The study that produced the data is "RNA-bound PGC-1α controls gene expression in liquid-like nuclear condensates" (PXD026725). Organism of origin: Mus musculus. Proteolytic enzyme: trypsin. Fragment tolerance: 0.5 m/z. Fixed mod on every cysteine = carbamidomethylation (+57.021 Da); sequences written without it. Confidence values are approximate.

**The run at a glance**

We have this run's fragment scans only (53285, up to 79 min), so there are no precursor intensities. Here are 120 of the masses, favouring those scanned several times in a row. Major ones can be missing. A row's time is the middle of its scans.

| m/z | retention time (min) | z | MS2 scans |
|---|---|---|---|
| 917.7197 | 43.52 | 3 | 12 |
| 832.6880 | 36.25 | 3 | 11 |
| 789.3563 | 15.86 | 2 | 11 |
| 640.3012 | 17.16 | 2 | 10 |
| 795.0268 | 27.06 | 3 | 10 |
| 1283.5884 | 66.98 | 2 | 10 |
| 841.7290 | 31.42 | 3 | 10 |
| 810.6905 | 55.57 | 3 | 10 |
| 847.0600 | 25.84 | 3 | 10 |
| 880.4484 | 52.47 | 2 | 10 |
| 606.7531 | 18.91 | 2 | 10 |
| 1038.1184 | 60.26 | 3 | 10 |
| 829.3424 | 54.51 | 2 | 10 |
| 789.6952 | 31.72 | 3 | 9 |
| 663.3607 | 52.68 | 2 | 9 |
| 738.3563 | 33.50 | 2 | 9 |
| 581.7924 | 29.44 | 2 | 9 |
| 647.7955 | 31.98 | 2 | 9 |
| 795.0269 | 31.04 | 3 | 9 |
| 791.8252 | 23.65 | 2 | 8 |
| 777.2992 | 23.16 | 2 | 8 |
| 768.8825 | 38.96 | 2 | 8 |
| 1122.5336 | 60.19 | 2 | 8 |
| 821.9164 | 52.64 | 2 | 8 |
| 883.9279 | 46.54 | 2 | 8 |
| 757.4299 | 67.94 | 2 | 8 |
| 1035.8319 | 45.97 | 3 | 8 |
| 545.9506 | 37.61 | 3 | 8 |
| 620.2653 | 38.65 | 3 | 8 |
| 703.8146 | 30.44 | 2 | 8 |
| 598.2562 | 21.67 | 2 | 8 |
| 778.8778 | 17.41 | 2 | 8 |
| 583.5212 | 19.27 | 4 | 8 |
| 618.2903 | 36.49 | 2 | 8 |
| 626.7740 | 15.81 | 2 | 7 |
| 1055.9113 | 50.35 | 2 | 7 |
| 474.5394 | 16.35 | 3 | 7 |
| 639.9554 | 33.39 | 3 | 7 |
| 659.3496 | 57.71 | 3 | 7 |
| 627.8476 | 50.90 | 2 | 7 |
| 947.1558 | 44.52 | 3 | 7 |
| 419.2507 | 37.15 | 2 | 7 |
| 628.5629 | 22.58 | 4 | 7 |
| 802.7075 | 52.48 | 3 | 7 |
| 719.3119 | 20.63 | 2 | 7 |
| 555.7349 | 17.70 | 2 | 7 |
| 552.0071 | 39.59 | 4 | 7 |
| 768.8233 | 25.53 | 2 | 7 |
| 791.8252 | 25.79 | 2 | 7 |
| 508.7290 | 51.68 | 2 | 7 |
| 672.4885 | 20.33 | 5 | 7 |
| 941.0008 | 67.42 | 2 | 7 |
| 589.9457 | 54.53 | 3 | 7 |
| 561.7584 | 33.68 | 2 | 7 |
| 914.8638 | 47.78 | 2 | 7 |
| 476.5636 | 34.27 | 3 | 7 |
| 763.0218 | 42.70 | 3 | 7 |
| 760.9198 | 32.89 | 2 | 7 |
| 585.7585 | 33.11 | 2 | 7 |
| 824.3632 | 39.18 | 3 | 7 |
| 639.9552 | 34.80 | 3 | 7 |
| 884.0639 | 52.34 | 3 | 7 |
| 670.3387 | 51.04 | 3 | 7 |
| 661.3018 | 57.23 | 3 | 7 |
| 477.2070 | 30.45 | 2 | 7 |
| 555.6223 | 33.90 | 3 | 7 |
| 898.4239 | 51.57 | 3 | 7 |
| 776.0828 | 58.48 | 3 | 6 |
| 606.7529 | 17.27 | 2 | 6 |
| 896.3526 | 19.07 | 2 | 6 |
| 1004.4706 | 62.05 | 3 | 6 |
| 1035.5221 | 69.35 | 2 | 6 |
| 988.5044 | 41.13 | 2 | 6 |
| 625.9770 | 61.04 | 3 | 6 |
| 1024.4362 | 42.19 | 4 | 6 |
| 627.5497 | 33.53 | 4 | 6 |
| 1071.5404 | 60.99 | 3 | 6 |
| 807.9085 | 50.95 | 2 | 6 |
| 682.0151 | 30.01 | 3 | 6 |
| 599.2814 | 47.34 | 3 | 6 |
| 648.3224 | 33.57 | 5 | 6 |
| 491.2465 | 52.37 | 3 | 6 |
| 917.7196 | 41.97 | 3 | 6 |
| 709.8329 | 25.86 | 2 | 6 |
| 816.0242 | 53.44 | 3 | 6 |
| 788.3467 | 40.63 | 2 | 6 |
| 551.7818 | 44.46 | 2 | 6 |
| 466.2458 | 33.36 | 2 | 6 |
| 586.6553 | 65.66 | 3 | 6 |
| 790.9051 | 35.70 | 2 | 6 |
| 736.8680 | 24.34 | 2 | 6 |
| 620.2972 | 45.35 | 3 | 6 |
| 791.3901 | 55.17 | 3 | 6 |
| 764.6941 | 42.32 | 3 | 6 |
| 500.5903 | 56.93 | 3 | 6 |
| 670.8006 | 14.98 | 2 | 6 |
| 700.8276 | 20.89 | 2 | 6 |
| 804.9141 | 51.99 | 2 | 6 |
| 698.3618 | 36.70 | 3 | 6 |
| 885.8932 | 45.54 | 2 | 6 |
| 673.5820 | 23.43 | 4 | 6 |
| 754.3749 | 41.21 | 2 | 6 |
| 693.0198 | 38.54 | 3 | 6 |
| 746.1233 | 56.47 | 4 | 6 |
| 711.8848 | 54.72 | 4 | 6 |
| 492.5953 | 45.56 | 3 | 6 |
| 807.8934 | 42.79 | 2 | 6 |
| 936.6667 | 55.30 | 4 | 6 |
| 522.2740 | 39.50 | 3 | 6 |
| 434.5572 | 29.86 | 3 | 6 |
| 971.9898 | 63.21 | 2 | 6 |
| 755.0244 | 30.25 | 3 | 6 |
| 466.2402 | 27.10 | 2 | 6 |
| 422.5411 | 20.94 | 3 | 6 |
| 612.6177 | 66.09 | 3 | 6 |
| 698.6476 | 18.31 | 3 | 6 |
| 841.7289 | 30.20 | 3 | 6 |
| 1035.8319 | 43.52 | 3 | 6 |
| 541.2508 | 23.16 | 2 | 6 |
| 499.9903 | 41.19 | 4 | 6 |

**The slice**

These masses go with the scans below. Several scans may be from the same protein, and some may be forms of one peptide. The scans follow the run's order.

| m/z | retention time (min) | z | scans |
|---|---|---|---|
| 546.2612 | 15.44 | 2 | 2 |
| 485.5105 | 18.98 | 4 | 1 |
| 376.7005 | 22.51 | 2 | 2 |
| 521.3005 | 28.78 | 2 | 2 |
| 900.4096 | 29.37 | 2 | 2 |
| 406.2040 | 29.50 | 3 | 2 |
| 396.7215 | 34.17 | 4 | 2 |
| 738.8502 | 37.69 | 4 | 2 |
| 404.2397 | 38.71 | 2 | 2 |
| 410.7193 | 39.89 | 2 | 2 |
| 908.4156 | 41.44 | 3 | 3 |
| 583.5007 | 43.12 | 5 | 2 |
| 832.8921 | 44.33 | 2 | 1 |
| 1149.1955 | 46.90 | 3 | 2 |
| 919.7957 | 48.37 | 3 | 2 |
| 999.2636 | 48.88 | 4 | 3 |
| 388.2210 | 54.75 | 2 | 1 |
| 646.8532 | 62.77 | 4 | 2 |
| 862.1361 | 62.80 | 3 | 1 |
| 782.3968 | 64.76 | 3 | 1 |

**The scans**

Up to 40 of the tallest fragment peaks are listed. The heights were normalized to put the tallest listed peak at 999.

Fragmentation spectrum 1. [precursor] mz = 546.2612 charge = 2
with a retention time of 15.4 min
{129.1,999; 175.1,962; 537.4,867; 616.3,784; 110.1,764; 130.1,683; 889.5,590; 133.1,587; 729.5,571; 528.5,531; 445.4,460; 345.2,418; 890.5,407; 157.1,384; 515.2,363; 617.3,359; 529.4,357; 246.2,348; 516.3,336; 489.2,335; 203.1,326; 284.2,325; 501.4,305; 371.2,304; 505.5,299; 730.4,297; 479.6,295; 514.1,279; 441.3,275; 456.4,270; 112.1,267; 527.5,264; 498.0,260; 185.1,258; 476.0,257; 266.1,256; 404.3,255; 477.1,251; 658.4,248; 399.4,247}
Fragment annotation:
| m/z | ion |
|---|---|
| 284.2 | y2 +HK |
| 371.2 | y3 +S |
| 616.3 | y6 +ASS |
| 729.5 | y7 +L |
| 889.5 | y8 +C |
| 445.4 | y8++ |
| 203.1 | b2 +TT |
| 129.1 | y1-H2O |
| 266.1 | y2-H2O |
| 185.1 | b2-H2O |
| 345.2 | b3-H2O |
| 175.1 | a2 |
| 537.4 | prec-H2O++ |
| 110.1 | imm H |
| 617.3 | y6 isotope |
| 730.4 | y7 isotope |
| 890.5 | y8 isotope |
Sequence: TTCLASSSHK
Confidence: 99%
From: UPF0688 protein C1orf174 homolog (Q80WR5)

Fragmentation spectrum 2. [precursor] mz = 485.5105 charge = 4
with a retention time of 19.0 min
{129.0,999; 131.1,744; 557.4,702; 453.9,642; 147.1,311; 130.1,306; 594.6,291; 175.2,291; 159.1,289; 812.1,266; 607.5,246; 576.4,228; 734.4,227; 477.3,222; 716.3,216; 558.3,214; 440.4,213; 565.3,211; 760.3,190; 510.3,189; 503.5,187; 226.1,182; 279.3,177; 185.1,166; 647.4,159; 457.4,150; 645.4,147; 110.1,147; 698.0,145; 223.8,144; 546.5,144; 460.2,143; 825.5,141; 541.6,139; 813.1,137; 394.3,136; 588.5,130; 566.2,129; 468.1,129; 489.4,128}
Fragment annotation: no ion series assigned
Sequence: unknown

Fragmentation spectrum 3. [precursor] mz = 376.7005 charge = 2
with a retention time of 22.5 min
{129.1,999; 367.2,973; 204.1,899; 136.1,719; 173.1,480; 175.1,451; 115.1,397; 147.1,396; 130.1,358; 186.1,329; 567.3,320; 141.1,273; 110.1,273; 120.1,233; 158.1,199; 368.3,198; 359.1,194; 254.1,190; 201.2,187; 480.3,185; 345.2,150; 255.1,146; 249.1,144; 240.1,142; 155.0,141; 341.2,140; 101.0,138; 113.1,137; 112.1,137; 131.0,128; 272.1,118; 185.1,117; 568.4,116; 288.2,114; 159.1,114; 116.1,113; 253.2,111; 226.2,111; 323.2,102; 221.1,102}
Fragment annotation:
| m/z | ion |
|---|---|
| 147.1 | y1 +K |
| 204.1 | y2 +G |
| 367.2 | y3 +Y |
| 480.3 | y4 +I |
| 567.3 | y5 +S |
| 115.1 | b2 +GG |
| 186.1 | b3 +A |
| 129.1 | y1-H2O |
| 158.1 | a3 |
| 136.1 | imm Y |
| 568.4 | y5 isotope |
Sequence: GGASIYGK
Confidence: 99%
From: Peptidyl-prolyl cis-trans isomerase-like 1 (Ppil1, Q9D0W5)

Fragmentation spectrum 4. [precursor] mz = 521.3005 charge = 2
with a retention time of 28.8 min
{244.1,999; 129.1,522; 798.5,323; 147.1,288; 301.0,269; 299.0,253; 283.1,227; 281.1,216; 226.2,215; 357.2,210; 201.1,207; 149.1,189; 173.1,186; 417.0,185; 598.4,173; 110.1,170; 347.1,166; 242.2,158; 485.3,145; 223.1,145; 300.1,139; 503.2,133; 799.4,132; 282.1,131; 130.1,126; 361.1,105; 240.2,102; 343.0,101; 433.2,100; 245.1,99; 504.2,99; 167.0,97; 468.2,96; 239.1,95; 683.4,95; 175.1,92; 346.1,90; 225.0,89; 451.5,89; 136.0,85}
Fragment annotation:
| m/z | ion |
|---|---|
| 147.1 | y1 +K |
| 244.1 | y2 +P |
| 201.1 | b2 +AE |
| 683.4 | b6 |
| 798.5 | b7 +D |
| 129.1 | y1-H2O |
| 226.2 | y2-H2O |
| 173.1 | a2 |
| 799.4 | b7 isotope |
Sequence: AELQKLDPK
Confidence: 99%
From: UPF0688 protein C1orf174 homolog (Q80WR5)

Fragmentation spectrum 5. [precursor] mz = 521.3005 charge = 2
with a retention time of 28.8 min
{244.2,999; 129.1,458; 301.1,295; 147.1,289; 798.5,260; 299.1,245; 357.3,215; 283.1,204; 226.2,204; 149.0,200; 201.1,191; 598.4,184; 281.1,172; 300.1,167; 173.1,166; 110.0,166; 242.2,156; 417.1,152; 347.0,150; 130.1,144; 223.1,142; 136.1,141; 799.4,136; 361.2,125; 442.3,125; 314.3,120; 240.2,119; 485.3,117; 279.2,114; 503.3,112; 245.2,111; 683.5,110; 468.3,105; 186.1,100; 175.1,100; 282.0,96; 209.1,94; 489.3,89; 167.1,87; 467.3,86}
The same precursor as scan 4 and at about the same time. Shared peaks include scan 4's b2, b6, b7, y1 and y2.
Fragment annotation:
| m/z | ion |
|---|---|
| 147.1 | y1 +K |
| 244.2 | y2 +P |
| 201.1 | b2 +AE |
| 314.3 | b3 +L |
| 442.3 | b4 +Q |
| 683.5 | b6 +KL |
| 798.5 | b7 +D |
| 129.1 | y1-H2O |
| 226.2 | y2-H2O |
| 173.1 | a2 |
| 799.4 | b7 isotope |
Sequence: AELQKLDPK
Confidence: 99%
From: UPF0688 protein C1orf174 homolog (Q80WR5)

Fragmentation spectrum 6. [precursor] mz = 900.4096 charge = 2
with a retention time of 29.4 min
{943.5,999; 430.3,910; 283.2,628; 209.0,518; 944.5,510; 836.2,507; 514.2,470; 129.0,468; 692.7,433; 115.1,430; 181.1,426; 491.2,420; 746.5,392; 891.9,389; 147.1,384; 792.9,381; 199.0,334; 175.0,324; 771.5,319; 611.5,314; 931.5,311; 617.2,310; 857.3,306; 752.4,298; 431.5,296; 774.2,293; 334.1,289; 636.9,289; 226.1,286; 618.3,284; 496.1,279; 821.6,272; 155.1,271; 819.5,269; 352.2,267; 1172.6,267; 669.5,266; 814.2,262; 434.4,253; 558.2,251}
Fragment annotation:
| m/z | ion |
|---|---|
| 147.1 | y1 +K |
| 430.3 | y4 +PSV |
| 943.5 | y9 |
| 836.2 | y16++ |
| 669.5 | b6 |
| 857.3 | b8 +ST |
| 129.0 | y1-H2O |
| 209.0 | b2-H2O |
| 434.4 | b4-H2O |
| 491.2 | b5-H2O |
| 199.0 | a2 |
| 944.5 | y9 isotope |
Sequence: EPPQGCSTPASEEPSVK
Confidence: 90%
From: UPF0688 protein C1orf174 homolog (Q80WR5)

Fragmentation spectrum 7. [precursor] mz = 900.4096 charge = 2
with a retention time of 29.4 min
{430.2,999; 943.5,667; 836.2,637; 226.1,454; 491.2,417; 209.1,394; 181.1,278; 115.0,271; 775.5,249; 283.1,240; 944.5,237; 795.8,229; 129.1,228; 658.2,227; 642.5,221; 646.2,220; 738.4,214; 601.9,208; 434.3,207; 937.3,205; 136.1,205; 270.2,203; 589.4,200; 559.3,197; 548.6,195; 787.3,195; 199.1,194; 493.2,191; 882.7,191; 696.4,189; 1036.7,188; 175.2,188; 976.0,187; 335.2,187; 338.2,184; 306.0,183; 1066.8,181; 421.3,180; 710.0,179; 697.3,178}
The same precursor as scan 6 and at about the same time. Shared peaks include scan 6's y4, y9 and y16++.
Fragment annotation:
| m/z | ion |
|---|---|
| 430.2 | y4 |
| 559.3 | y5 +E |
| 775.5 | y7 +SE |
| 943.5 | y9 +PA |
| 646.2 | y12++ +CST |
| 787.3 | y15++ +PQG |
| 836.2 | y16++ +P |
| 129.1 | y1-H2O |
| 209.1 | b2-H2O |
| 306.0 | b3-H2O |
| 434.3 | b4-H2O |
| 491.2 | b5-H2O |
| 738.4 | b7-H2O |
| 937.3 | b9-NH3 |
| 199.1 | a2 |
| 944.5 | y9 isotope |
Sequence: EPPQGCSTPASEEPSVK
Confidence: 99%
From: UPF0688 protein C1orf174 homolog (Q80WR5)

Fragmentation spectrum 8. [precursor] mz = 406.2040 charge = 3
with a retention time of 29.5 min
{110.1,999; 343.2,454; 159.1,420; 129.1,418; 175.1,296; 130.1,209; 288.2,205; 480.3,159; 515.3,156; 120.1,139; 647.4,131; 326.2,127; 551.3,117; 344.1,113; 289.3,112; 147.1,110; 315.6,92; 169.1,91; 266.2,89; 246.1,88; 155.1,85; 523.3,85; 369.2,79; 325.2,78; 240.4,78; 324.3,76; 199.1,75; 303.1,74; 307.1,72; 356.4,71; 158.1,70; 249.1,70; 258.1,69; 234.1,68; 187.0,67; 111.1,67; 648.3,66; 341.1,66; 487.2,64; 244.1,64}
Fragment annotation:
| m/z | ion |
|---|---|
| 175.1 | y1 +R |
| 246.1 | y2 +A |
| 343.2 | y3 +P |
| 480.3 | y4 +H |
| 266.2 | b2 +HQ |
| 551.3 | b5 +DGL |
| 369.2 | b6++ +W |
| 158.1 | y1-NH3 |
| 326.2 | y3-NH3 |
| 249.1 | b2-NH3 |
| 110.1 | imm H |
| 159.1 | imm W |
Sequence: HQDGLWHPAR
Confidence: 99%
From: Zinc finger CCCH-type with G patch domain-containing protein (Zgpat, Q8VDM1)

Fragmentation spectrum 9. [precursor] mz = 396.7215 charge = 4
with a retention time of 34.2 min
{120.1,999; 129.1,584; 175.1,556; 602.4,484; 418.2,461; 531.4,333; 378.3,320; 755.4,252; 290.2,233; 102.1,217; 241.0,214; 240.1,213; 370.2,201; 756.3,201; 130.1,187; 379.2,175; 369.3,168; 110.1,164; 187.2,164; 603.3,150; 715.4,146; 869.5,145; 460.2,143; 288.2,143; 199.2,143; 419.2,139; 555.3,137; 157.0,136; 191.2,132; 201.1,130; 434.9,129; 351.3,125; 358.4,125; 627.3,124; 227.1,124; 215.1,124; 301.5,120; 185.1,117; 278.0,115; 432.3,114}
Fragment annotation:
| m/z | ion |
|---|---|
| 175.1 | y1 +R |
| 602.4 | y5 |
| 715.4 | y6 +L |
| 358.4 | y6++ |
| 129.1 | b2++ +KQ |
| 627.3 | b5 +PSW |
| 869.5 | b7 +LE |
| 157.0 | y1-H2O |
| 240.1 | b2-NH3 |
| 603.3 | y5 isotope |
Sequence: KQPSWLELGNKQR
Confidence: 99%
From: Kinesin family member 14 (Kif14, L0N759)

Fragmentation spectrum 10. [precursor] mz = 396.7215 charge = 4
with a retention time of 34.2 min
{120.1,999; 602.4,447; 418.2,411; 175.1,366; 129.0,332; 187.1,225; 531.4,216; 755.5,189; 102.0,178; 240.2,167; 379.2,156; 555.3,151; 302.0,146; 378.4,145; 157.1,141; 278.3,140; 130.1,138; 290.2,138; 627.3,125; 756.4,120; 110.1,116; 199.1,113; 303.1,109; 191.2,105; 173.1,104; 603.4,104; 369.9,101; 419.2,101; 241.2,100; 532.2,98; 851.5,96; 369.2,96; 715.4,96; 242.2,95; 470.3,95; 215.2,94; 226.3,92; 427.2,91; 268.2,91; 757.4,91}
The same precursor as scan 9 and at about the same time. Shared peaks include that scan's b2++, b5, y1, y5 and y6.
Fragment annotation:
| m/z | ion |
|---|---|
| 175.1 | y1 +R |
| 602.4 | y5 |
| 302.0 | y5++ |
| 715.4 | y6 +L |
| 129.0 | b2++ +KQ |
| 627.3 | b5 +PSW |
| 157.1 | y1-H2O |
| 240.2 | b2-NH3 |
| 603.4 | y5 isotope |
Sequence: KQPSWLELGNKQR
Confidence: 99%
From: Kinesin family member 14 (Kif14, L0N759)

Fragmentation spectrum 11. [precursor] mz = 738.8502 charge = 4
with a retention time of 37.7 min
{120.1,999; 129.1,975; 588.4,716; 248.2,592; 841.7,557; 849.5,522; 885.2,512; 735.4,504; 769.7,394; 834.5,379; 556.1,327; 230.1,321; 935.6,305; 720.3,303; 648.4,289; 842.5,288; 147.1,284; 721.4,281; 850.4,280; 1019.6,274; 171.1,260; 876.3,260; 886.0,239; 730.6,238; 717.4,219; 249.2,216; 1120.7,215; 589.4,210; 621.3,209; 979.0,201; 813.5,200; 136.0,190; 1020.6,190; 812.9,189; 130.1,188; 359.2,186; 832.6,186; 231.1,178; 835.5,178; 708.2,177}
Fragment annotation:
| m/z | ion |
|---|---|
| 147.1 | y1 +K |
| 248.2 | y2 +T |
| 648.4 | y6 |
| 735.4 | y7 +S |
| 834.5 | y8 +V |
| 1019.6 | y10 +GK |
| 1120.7 | y11 +T |
| 769.7 | y15++ |
| 812.9 | y16++ +S |
| 841.7 | y17++ +G |
| 885.2 | y18++ +S |
| 935.6 | y19++ +T |
| 979.0 | y20++ +S |
| 230.1 | b2 +TK |
| 621.3 | b6 |
| 720.3 | b7 +V |
| 849.5 | b8 +E |
| 708.2 | b14++ |
| 129.1 | y1-H2O |
| 832.6 | y17-H2O++ |
| 120.1 | imm F |
| 835.5 | y8 isotope |
| 850.4 | b8 isotope |
| 1020.6 | y10 isotope |
Sequence: TKSCSGVEFSTSGSSNTDTGKVSGTLETK
Confidence: 99%
From: Non-selective voltage-gated ion channel VDAC2 (Vdac2, Q60930)

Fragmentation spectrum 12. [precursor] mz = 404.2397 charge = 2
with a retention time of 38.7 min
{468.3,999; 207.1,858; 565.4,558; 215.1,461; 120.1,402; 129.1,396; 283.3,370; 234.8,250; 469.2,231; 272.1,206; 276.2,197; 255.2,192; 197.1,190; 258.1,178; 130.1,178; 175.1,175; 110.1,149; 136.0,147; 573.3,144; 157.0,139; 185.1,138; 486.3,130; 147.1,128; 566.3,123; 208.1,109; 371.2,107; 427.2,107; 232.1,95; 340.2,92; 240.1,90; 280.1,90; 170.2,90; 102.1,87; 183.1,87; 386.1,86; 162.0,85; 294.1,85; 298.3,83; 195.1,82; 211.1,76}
Fragment annotation:
| m/z | ion |
|---|---|
| 175.1 | y1 +R |
| 272.1 | y2 +P |
| 371.2 | y3 +V |
| 468.3 | y4 +P |
| 234.8 | y4++ |
| 565.4 | y5 +P |
| 283.3 | y5++ |
| 340.2 | b3 +EIP |
| 157.0 | y1-H2O |
| 255.2 | y2-NH3 |
| 102.1 | a1 |
| 215.1 | a2 |
| 469.2 | y4 isotope |
| 566.3 | y5 isotope |
Sequence: EIPPVPR
Confidence: 99%
From: Collagen alpha-1(VIII) chain (Col8a1, Q00780)

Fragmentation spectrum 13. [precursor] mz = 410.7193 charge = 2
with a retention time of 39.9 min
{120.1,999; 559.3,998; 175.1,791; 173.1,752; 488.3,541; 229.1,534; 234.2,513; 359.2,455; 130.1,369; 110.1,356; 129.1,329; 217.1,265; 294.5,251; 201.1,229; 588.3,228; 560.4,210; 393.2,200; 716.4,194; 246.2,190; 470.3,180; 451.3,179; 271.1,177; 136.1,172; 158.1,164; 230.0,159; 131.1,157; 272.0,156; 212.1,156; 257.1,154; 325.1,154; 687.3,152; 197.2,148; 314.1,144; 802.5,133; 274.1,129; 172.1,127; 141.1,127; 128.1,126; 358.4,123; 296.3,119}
Fragment annotation:
| m/z | ion |
|---|---|
| 175.1 | y1 +R |
| 246.2 | y2 +A |
| 359.2 | y3 +L |
| 488.3 | y4 +E |
| 559.3 | y5 +A |
| 158.1 | y1-NH3 |
| 229.1 | y2-NH3 |
| 470.3 | y4-H2O |
| 234.2 | a2 |
| 120.1 | imm F |
| 560.4 | y5 isotope |
Sequence: NFAELAR
Confidence: 90%
From: Peptidyl-prolyl cis-trans isomerase-like 1 (Ppil1, Q9D0W5)

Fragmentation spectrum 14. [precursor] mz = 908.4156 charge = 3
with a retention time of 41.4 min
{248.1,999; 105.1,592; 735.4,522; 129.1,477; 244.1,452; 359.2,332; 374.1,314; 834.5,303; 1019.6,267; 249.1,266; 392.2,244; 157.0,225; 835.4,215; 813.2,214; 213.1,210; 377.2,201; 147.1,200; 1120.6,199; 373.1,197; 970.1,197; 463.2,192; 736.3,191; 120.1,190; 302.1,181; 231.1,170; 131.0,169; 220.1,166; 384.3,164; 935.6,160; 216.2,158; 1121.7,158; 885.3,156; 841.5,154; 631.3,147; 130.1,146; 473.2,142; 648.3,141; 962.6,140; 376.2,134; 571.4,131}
Relative to scan 11, the neutral mass is about 229.15 Da lighter. Recurring here: scan 11's y7, y8, y10, y11, y16++, y17++, y18++ and y19++. Shifted by that mass: scan 11's b6 to 392.2 (b4 here).
Fragment annotation:
| m/z | ion |
|---|---|
| 147.1 | y1 +K |
| 377.2 | y3 +ET |
| 648.3 | y6 +GTL |
| 735.4 | y7 +S |
| 834.5 | y8 +V |
| 962.6 | y9 +K |
| 1019.6 | y10 +G |
| 1120.6 | y11 +T |
| 813.2 | y16++ |
| 841.5 | y17++ +G |
| 885.3 | y18++ +S |
| 935.6 | y19++ +T |
| 392.2 | b4 |
| 384.3 | b7++ +VEF |
| 129.1 | y1-H2O |
| 231.1 | y2-NH3 |
| 359.2 | y3-H2O |
| 631.3 | y6-NH3 |
| 970.1 | y20-H2O++ |
| 374.1 | b4-H2O |
| 220.1 | a2 |
| 248.1 | b2 or y2 |
| 473.2 | b5-H2O or y4-NH3 |
| 120.1 | imm F |
| 736.3 | y7 isotope |
| 1121.7 | y11 isotope |
Sequence: SCSGVEFSTSGSSNTDTGKVSGTLETK
Confidence: 99%
From: Non-selective voltage-gated ion channel VDAC2 (Vdac2, Q60930)

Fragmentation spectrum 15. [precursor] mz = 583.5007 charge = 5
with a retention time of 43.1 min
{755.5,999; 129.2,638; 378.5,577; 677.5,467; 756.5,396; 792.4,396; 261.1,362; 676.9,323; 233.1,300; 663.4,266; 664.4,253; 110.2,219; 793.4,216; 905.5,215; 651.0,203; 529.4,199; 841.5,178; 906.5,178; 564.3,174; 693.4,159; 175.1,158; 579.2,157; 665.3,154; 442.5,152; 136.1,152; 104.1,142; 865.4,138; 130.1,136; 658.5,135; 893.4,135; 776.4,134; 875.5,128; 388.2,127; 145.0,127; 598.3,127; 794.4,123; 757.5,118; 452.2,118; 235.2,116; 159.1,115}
Fragment annotation:
| m/z | ion |
|---|---|
| 175.1 | y1 +R |
| 529.4 | y4 +IIK |
| 658.5 | y5 +E |
| 755.5 | y6 +P |
| 378.5 | y6++ |
| 442.5 | y7++ +K |
| 579.2 | y9++ +SW |
| 676.9 | y11++ +PV |
| 651.0 | y16+++ |
| 663.4 | b5 |
| 792.4 | b6 +E |
| 893.4 | b7 +T |
| 875.5 | b7-H2O |
| 235.2 | a2 |
| 110.2 | imm H |
| 136.1 | imm Y |
| 159.1 | imm W |
| 756.5 | y6 isotope |
| 793.4 | b6 isotope |
Sequence: VYREDETATEETHPVSWKPEIIKR
Confidence: 90%
From: Pleiotropic regulator 1 (Plrg1, Q922V4)

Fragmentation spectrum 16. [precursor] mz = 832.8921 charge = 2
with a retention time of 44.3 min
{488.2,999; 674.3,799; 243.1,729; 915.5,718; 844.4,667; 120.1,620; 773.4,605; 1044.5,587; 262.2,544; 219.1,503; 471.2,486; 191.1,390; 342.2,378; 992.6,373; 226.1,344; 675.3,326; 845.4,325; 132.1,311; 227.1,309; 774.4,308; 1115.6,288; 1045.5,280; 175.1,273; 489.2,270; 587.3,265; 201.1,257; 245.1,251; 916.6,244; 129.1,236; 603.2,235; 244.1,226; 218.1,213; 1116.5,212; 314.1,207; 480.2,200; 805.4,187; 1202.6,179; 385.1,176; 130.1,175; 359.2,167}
Fragment annotation:
| m/z | ion |
|---|---|
| 175.1 | y1 +R |
| 262.2 | y2 +S |
| 488.2 | y4 +PE |
| 587.3 | y5 +V |
| 674.3 | y6 +S |
| 773.4 | y7 +V |
| 844.4 | y8 +A |
| 915.5 | y9 +A |
| 1044.5 | y10 +E |
| 1115.6 | y11 +A |
| 1202.6 | y12 +S |
| 219.1 | b2 +FA |
| 245.1 | y2-NH3 |
| 471.2 | y4-NH3 |
| 201.1 | b2-H2O |
| 603.2 | b6-H2O |
| 191.1 | a2 |
| 489.2 | y4 isotope |
| 675.3 | y6 isotope |
| 774.4 | y7 isotope |
| 845.4 | y8 isotope |
| 916.6 | y9 isotope |
| 1045.5 | y10 isotope |
| 1116.5 | y11 isotope |
Sequence: FAEDSAEAAVSVPESR
Confidence: 99%
From: UPF0688 protein C1orf174 homolog (Q80WR5)

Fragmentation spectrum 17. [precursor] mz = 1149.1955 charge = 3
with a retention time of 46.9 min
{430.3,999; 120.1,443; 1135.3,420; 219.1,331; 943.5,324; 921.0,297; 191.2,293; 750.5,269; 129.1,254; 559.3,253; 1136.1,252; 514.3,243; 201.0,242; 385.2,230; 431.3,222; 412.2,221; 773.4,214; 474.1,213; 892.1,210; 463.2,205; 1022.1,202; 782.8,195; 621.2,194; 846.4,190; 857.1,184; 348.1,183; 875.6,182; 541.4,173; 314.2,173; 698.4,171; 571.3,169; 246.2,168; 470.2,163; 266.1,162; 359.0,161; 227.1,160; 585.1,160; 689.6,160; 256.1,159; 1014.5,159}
Against scan 7, this peptide measures about 1645.76 Da heavier. Recurring here: scan 7's y4, y5 and y9.
Fragment annotation:
| m/z | ion |
|---|---|
| 246.2 | y2 +VK |
| 430.3 | y4 +PS |
| 559.3 | y5 +E |
| 846.4 | y8 +ASE |
| 943.5 | y9 +P |
| 1022.1 | y19++ |
| 1135.3 | y21++ +PE |
| 219.1 | b2 +FA |
| 348.1 | b3 +E |
| 463.2 | b4 +D |
| 621.2 | b6 +SA |
| 129.1 | y1-H2O |
| 412.2 | y4-H2O |
| 541.4 | y5-H2O |
| 201.0 | b2-H2O |
| 191.2 | a2 |
| 120.1 | imm F |
| 431.3 | y4 isotope |
Sequence: FAEDSAEAAVSVPESREPPQGCSTPASEEPSVK
Confidence: 90%
From: UPF0688 protein C1orf174 homolog (Q80WR5)

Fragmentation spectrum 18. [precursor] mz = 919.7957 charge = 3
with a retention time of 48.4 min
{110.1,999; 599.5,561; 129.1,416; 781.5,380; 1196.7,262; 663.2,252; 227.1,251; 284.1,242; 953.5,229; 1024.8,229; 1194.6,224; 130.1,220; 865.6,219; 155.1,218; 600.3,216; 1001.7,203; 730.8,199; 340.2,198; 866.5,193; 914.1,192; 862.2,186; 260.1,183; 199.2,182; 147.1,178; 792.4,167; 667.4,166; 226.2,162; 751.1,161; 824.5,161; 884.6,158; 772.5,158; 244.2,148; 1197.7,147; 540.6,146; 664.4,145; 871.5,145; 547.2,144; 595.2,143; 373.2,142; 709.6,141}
Relative to scan 15, the neutral mass is about 156.10 Da lighter. The peaks in common include scan 15's b5 and b6. Moved by the same mass: that scan's y4 to 373.2 (y3 here), y6 to 599.5 (y5 here).
Fragment annotation:
| m/z | ion |
|---|---|
| 147.1 | y1 +K |
| 260.1 | y2 +I |
| 373.2 | y3 +I |
| 599.5 | y5 +PE |
| 1196.7 | y10 |
| 667.4 | y11++ +H |
| 663.2 | b5 |
| 792.4 | b6 +E |
| 1194.6 | b10 |
| 781.5 | b13++ +ETH |
| 129.1 | y1-H2O |
| 772.5 | b13-H2O++ |
| 110.1 | imm H |
| 600.3 | y5 isotope |
| 664.4 | b5 isotope |
| 1197.7 | y10 isotope |
Sequence: VYREDETATEETHPVSWKPEIIK
Confidence: 90%
From: Pleiotropic regulator 1 (Plrg1, Q922V4)

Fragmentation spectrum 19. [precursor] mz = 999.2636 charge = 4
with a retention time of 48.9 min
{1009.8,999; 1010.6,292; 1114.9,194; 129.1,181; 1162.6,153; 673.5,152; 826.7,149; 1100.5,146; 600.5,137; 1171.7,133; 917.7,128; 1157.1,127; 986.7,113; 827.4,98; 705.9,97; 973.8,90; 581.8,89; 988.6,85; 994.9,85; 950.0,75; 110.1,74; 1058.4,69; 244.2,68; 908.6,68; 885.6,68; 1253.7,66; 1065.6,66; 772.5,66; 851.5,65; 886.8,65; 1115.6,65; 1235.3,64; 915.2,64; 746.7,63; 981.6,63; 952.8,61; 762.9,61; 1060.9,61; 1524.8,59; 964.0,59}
Fragment annotation: no ion series assigned
Sequence: unidentified

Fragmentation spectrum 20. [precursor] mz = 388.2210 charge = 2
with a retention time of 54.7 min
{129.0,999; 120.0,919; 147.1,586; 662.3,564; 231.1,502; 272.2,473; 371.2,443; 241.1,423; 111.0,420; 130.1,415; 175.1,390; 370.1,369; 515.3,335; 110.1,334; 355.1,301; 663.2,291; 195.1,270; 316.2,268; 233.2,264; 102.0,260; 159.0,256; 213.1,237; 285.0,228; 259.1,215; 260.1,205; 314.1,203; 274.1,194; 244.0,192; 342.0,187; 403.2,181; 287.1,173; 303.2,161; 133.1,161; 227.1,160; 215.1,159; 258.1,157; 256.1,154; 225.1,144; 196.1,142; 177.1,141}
Fragment annotation: no ion series assigned
Sequence: unassigned

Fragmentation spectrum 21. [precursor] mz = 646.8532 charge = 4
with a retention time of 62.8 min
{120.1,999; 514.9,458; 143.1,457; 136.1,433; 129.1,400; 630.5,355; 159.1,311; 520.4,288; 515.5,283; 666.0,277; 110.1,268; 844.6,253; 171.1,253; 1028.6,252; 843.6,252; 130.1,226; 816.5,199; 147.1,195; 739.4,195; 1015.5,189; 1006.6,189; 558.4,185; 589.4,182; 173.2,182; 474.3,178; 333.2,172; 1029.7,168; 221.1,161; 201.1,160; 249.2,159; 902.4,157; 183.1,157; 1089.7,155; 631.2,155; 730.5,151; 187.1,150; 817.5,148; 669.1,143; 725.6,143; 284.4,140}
Fragment annotation:
| m/z | ion |
|---|---|
| 147.1 | y1 +K |
| 333.2 | y2 +W |
| 589.4 | y4 +KQ |
| 816.5 | y6 +NI |
| 1028.6 | y8 +PD |
| 514.9 | y8++ |
| 558.4 | y9++ +S |
| 630.5 | y11++ +SG |
| 666.0 | y12++ +A |
| 739.4 | y13++ +F |
| 171.1 | b2 +AV |
| 520.4 | b5 +VLH |
| 730.5 | b7 +PL |
| 843.6 | b8 +L |
| 1006.6 | b9 +Y |
| 129.1 | y1-H2O |
| 1089.7 | b10-H2O |
| 143.1 | a2 |
| 110.1 | imm H |
| 120.1 | imm F |
| 136.1 | imm Y |
| 159.1 | imm W |
| 1029.7 | y8 isotope |
Sequence: AVVLHPLLYTFASGSPDNIKQWK
Confidence: 99%
From: Pleiotropic regulator 1 (Plrg1, Q922V4)

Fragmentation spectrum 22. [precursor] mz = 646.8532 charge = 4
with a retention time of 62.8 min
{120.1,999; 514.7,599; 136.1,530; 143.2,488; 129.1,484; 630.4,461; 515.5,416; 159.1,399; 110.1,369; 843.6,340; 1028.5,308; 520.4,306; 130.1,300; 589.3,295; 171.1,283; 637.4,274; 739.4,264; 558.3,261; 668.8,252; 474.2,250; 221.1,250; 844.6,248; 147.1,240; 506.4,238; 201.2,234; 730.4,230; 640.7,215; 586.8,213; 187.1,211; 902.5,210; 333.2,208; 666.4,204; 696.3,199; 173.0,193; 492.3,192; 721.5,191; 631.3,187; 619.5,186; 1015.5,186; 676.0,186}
Same precursor as scan 21 and at about the same time. The peaks in common include that scan's y1, y2, y4, y8, y8++, y9++, y11++ and y13++.
Fragment annotation:
| m/z | ion |
|---|---|
| 147.1 | y1 +K |
| 333.2 | y2 +W |
| 589.3 | y4 +KQ |
| 1028.5 | y8 |
| 514.7 | y8++ |
| 558.3 | y9++ +S |
| 586.8 | y10++ +G |
| 630.4 | y11++ +S |
| 739.4 | y13++ +FA |
| 171.1 | b2 +AV |
| 520.4 | b5 +VLH |
| 730.4 | b7 +PL |
| 843.6 | b8 +L |
| 129.1 | y1-H2O |
| 143.2 | a2 |
| 110.1 | imm H |
| 120.1 | imm F |
| 136.1 | imm Y |
| 159.1 | imm W |
Sequence: AVVLHPLLYTFASGSPDNIKQWK
Confidence: 99%
From: Pleiotropic regulator 1 (Plrg1, Q922V4)

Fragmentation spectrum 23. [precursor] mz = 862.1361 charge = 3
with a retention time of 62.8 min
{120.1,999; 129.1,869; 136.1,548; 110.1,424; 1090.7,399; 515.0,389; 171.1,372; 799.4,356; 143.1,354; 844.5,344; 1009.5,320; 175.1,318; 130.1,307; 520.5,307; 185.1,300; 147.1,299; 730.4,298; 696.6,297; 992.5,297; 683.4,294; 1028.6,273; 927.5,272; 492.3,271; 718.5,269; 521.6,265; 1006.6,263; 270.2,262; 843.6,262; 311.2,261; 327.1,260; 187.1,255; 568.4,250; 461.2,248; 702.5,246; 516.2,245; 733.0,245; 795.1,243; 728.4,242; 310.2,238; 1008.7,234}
The same neutral mass as scan 21, in a different charge state and at about the same time. Shared peaks include scan 21's b2, b5, b8, b9, y1, y8 and y8++.
Fragment annotation:
| m/z | ion |
|---|---|
| 147.1 | y1 +K |
| 461.2 | y3 +QW |
| 702.5 | y5 +IK |
| 1028.6 | y8 +PDN |
| 515.0 | y8++ |
| 171.1 | b2 +AV |
| 270.2 | b3 +V |
| 520.5 | b5 +LH |
| 843.6 | b8 +PLL |
| 1006.6 | b9 +Y |
| 129.1 | y1-H2O |
| 143.1 | a2 |
| 492.3 | a5 |
| 730.4 | b7 or y13-H2O++ |
| 110.1 | imm H |
| 120.1 | imm F |
| 136.1 | imm Y |
Sequence: AVVLHPLLYTFASGSPDNIKQWK
Confidence: 90%
From: Pleiotropic regulator 1 (Plrg1, Q922V4)

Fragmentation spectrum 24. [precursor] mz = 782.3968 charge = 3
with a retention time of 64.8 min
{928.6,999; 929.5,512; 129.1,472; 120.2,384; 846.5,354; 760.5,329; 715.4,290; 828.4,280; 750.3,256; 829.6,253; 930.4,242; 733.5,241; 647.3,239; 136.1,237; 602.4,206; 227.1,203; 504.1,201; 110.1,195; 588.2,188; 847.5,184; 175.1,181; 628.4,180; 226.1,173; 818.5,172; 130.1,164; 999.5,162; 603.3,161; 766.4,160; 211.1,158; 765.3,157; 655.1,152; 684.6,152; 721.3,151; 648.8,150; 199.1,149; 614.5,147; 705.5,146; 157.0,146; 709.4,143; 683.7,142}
Fragment annotation:
| m/z | ion |
|---|---|
| 175.1 | y1 +R |
| 647.3 | y5 |
| 760.5 | y6 +L |
| 928.6 | y8 +PA |
| 999.5 | y9 +A |
| 750.3 | y13++ |
| 226.1 | b5++ |
| 733.5 | b8 +PVS |
| 846.5 | b9 +L |
| 709.4 | b14++ |
| 157.0 | y1-H2O |
| 715.4 | b8-H2O |
| 828.4 | b9-H2O |
| 628.4 | b7-H2O or y11-H2O++ |
| 110.1 | imm H |
| 847.5 | b9 isotope |
| 929.5 | y8 isotope |
Sequence: HGTGPPVSLPECNAPALMELVR
Confidence: 90%
From: Angiomotin-like protein 1 (Amotl1, Q9D4H4)

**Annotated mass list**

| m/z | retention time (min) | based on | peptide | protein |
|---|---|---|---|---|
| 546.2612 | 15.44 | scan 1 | TTCLASSSHK | UPF0688 protein C1orf174 homolog (Q80WR5) |
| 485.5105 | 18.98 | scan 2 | unlabelled | - |
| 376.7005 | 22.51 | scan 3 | GGASIYGK | Ppil1 |
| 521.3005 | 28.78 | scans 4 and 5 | AELQKLDPK | UPF0688 protein C1orf174 homolog (Q80WR5) |
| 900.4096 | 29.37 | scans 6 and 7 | EPPQGCSTPASEEPSVK | UPF0688 protein C1orf174 homolog (Q80WR5) |
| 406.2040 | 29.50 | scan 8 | HQDGLWHPAR | Zgpat |
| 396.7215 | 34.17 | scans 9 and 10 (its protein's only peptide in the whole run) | KQPSWLELGNKQR | Kif14 (rests on one peptide) |
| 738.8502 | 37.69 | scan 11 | TKSCSGVEFSTSGSSNTDTGKVSGTLETK | Vdac2 |
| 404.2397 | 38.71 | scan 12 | EIPPVPR | Col8a1 |
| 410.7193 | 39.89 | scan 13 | NFAELAR | Ppil1 |
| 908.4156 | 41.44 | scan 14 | SCSGVEFSTSGSSNTDTGKVSGTLETK | Vdac2 |
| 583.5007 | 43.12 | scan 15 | VYREDETATEETHPVSWKPEIIKR | Plrg1 |
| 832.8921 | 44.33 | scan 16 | FAEDSAEAAVSVPESR | UPF0688 protein C1orf174 homolog (Q80WR5) |
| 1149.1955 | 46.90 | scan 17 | FAEDSAEAAVSVPESREPPQGCSTPASEEPSVK | UPF0688 protein C1orf174 homolog (Q80WR5) |
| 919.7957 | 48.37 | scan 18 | VYREDETATEETHPVSWKPEIIK | Plrg1 |
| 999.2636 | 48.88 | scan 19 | unlabelled | - |
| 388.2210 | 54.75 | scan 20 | unlabelled | - |
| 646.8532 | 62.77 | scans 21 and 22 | AVVLHPLLYTFASGSPDNIKQWK | Plrg1 |
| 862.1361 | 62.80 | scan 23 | AVVLHPLLYTFASGSPDNIKQWK | Plrg1 |
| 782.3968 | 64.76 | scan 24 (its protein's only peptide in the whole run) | HGTGPPVSLPECNAPALMELVR | Amotl1 (rests on one peptide) |

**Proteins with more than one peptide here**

- Scans 1, 4, 5, 6, 7, 16 and 17: 5 peptides of UPF0688 protein C1orf174 homolog (Q80WR5). These scans cover residues 40-49, 69-77 and 96-128 of its 230 residues.
- Scans 3 and 13: 2 peptides of Peptidyl-prolyl cis-trans isomerase-like 1 (Ppil1, Q9D0W5). These scans cover residues 38-44 and 73-80 of its 166 residues.
- Scans 11 and 14: 2 peptides of Non-selective voltage-gated ion channel VDAC2 (Vdac2, Q60930). These scans cover residues 45-73 of its 295 residues.
- Scans 15, 18, 21, 22 and 23: 3 peptides of Pleiotropic regulator 1 (Plrg1, Q922V4). These scans cover residues 376-398 and 487-510 of its 513 residues.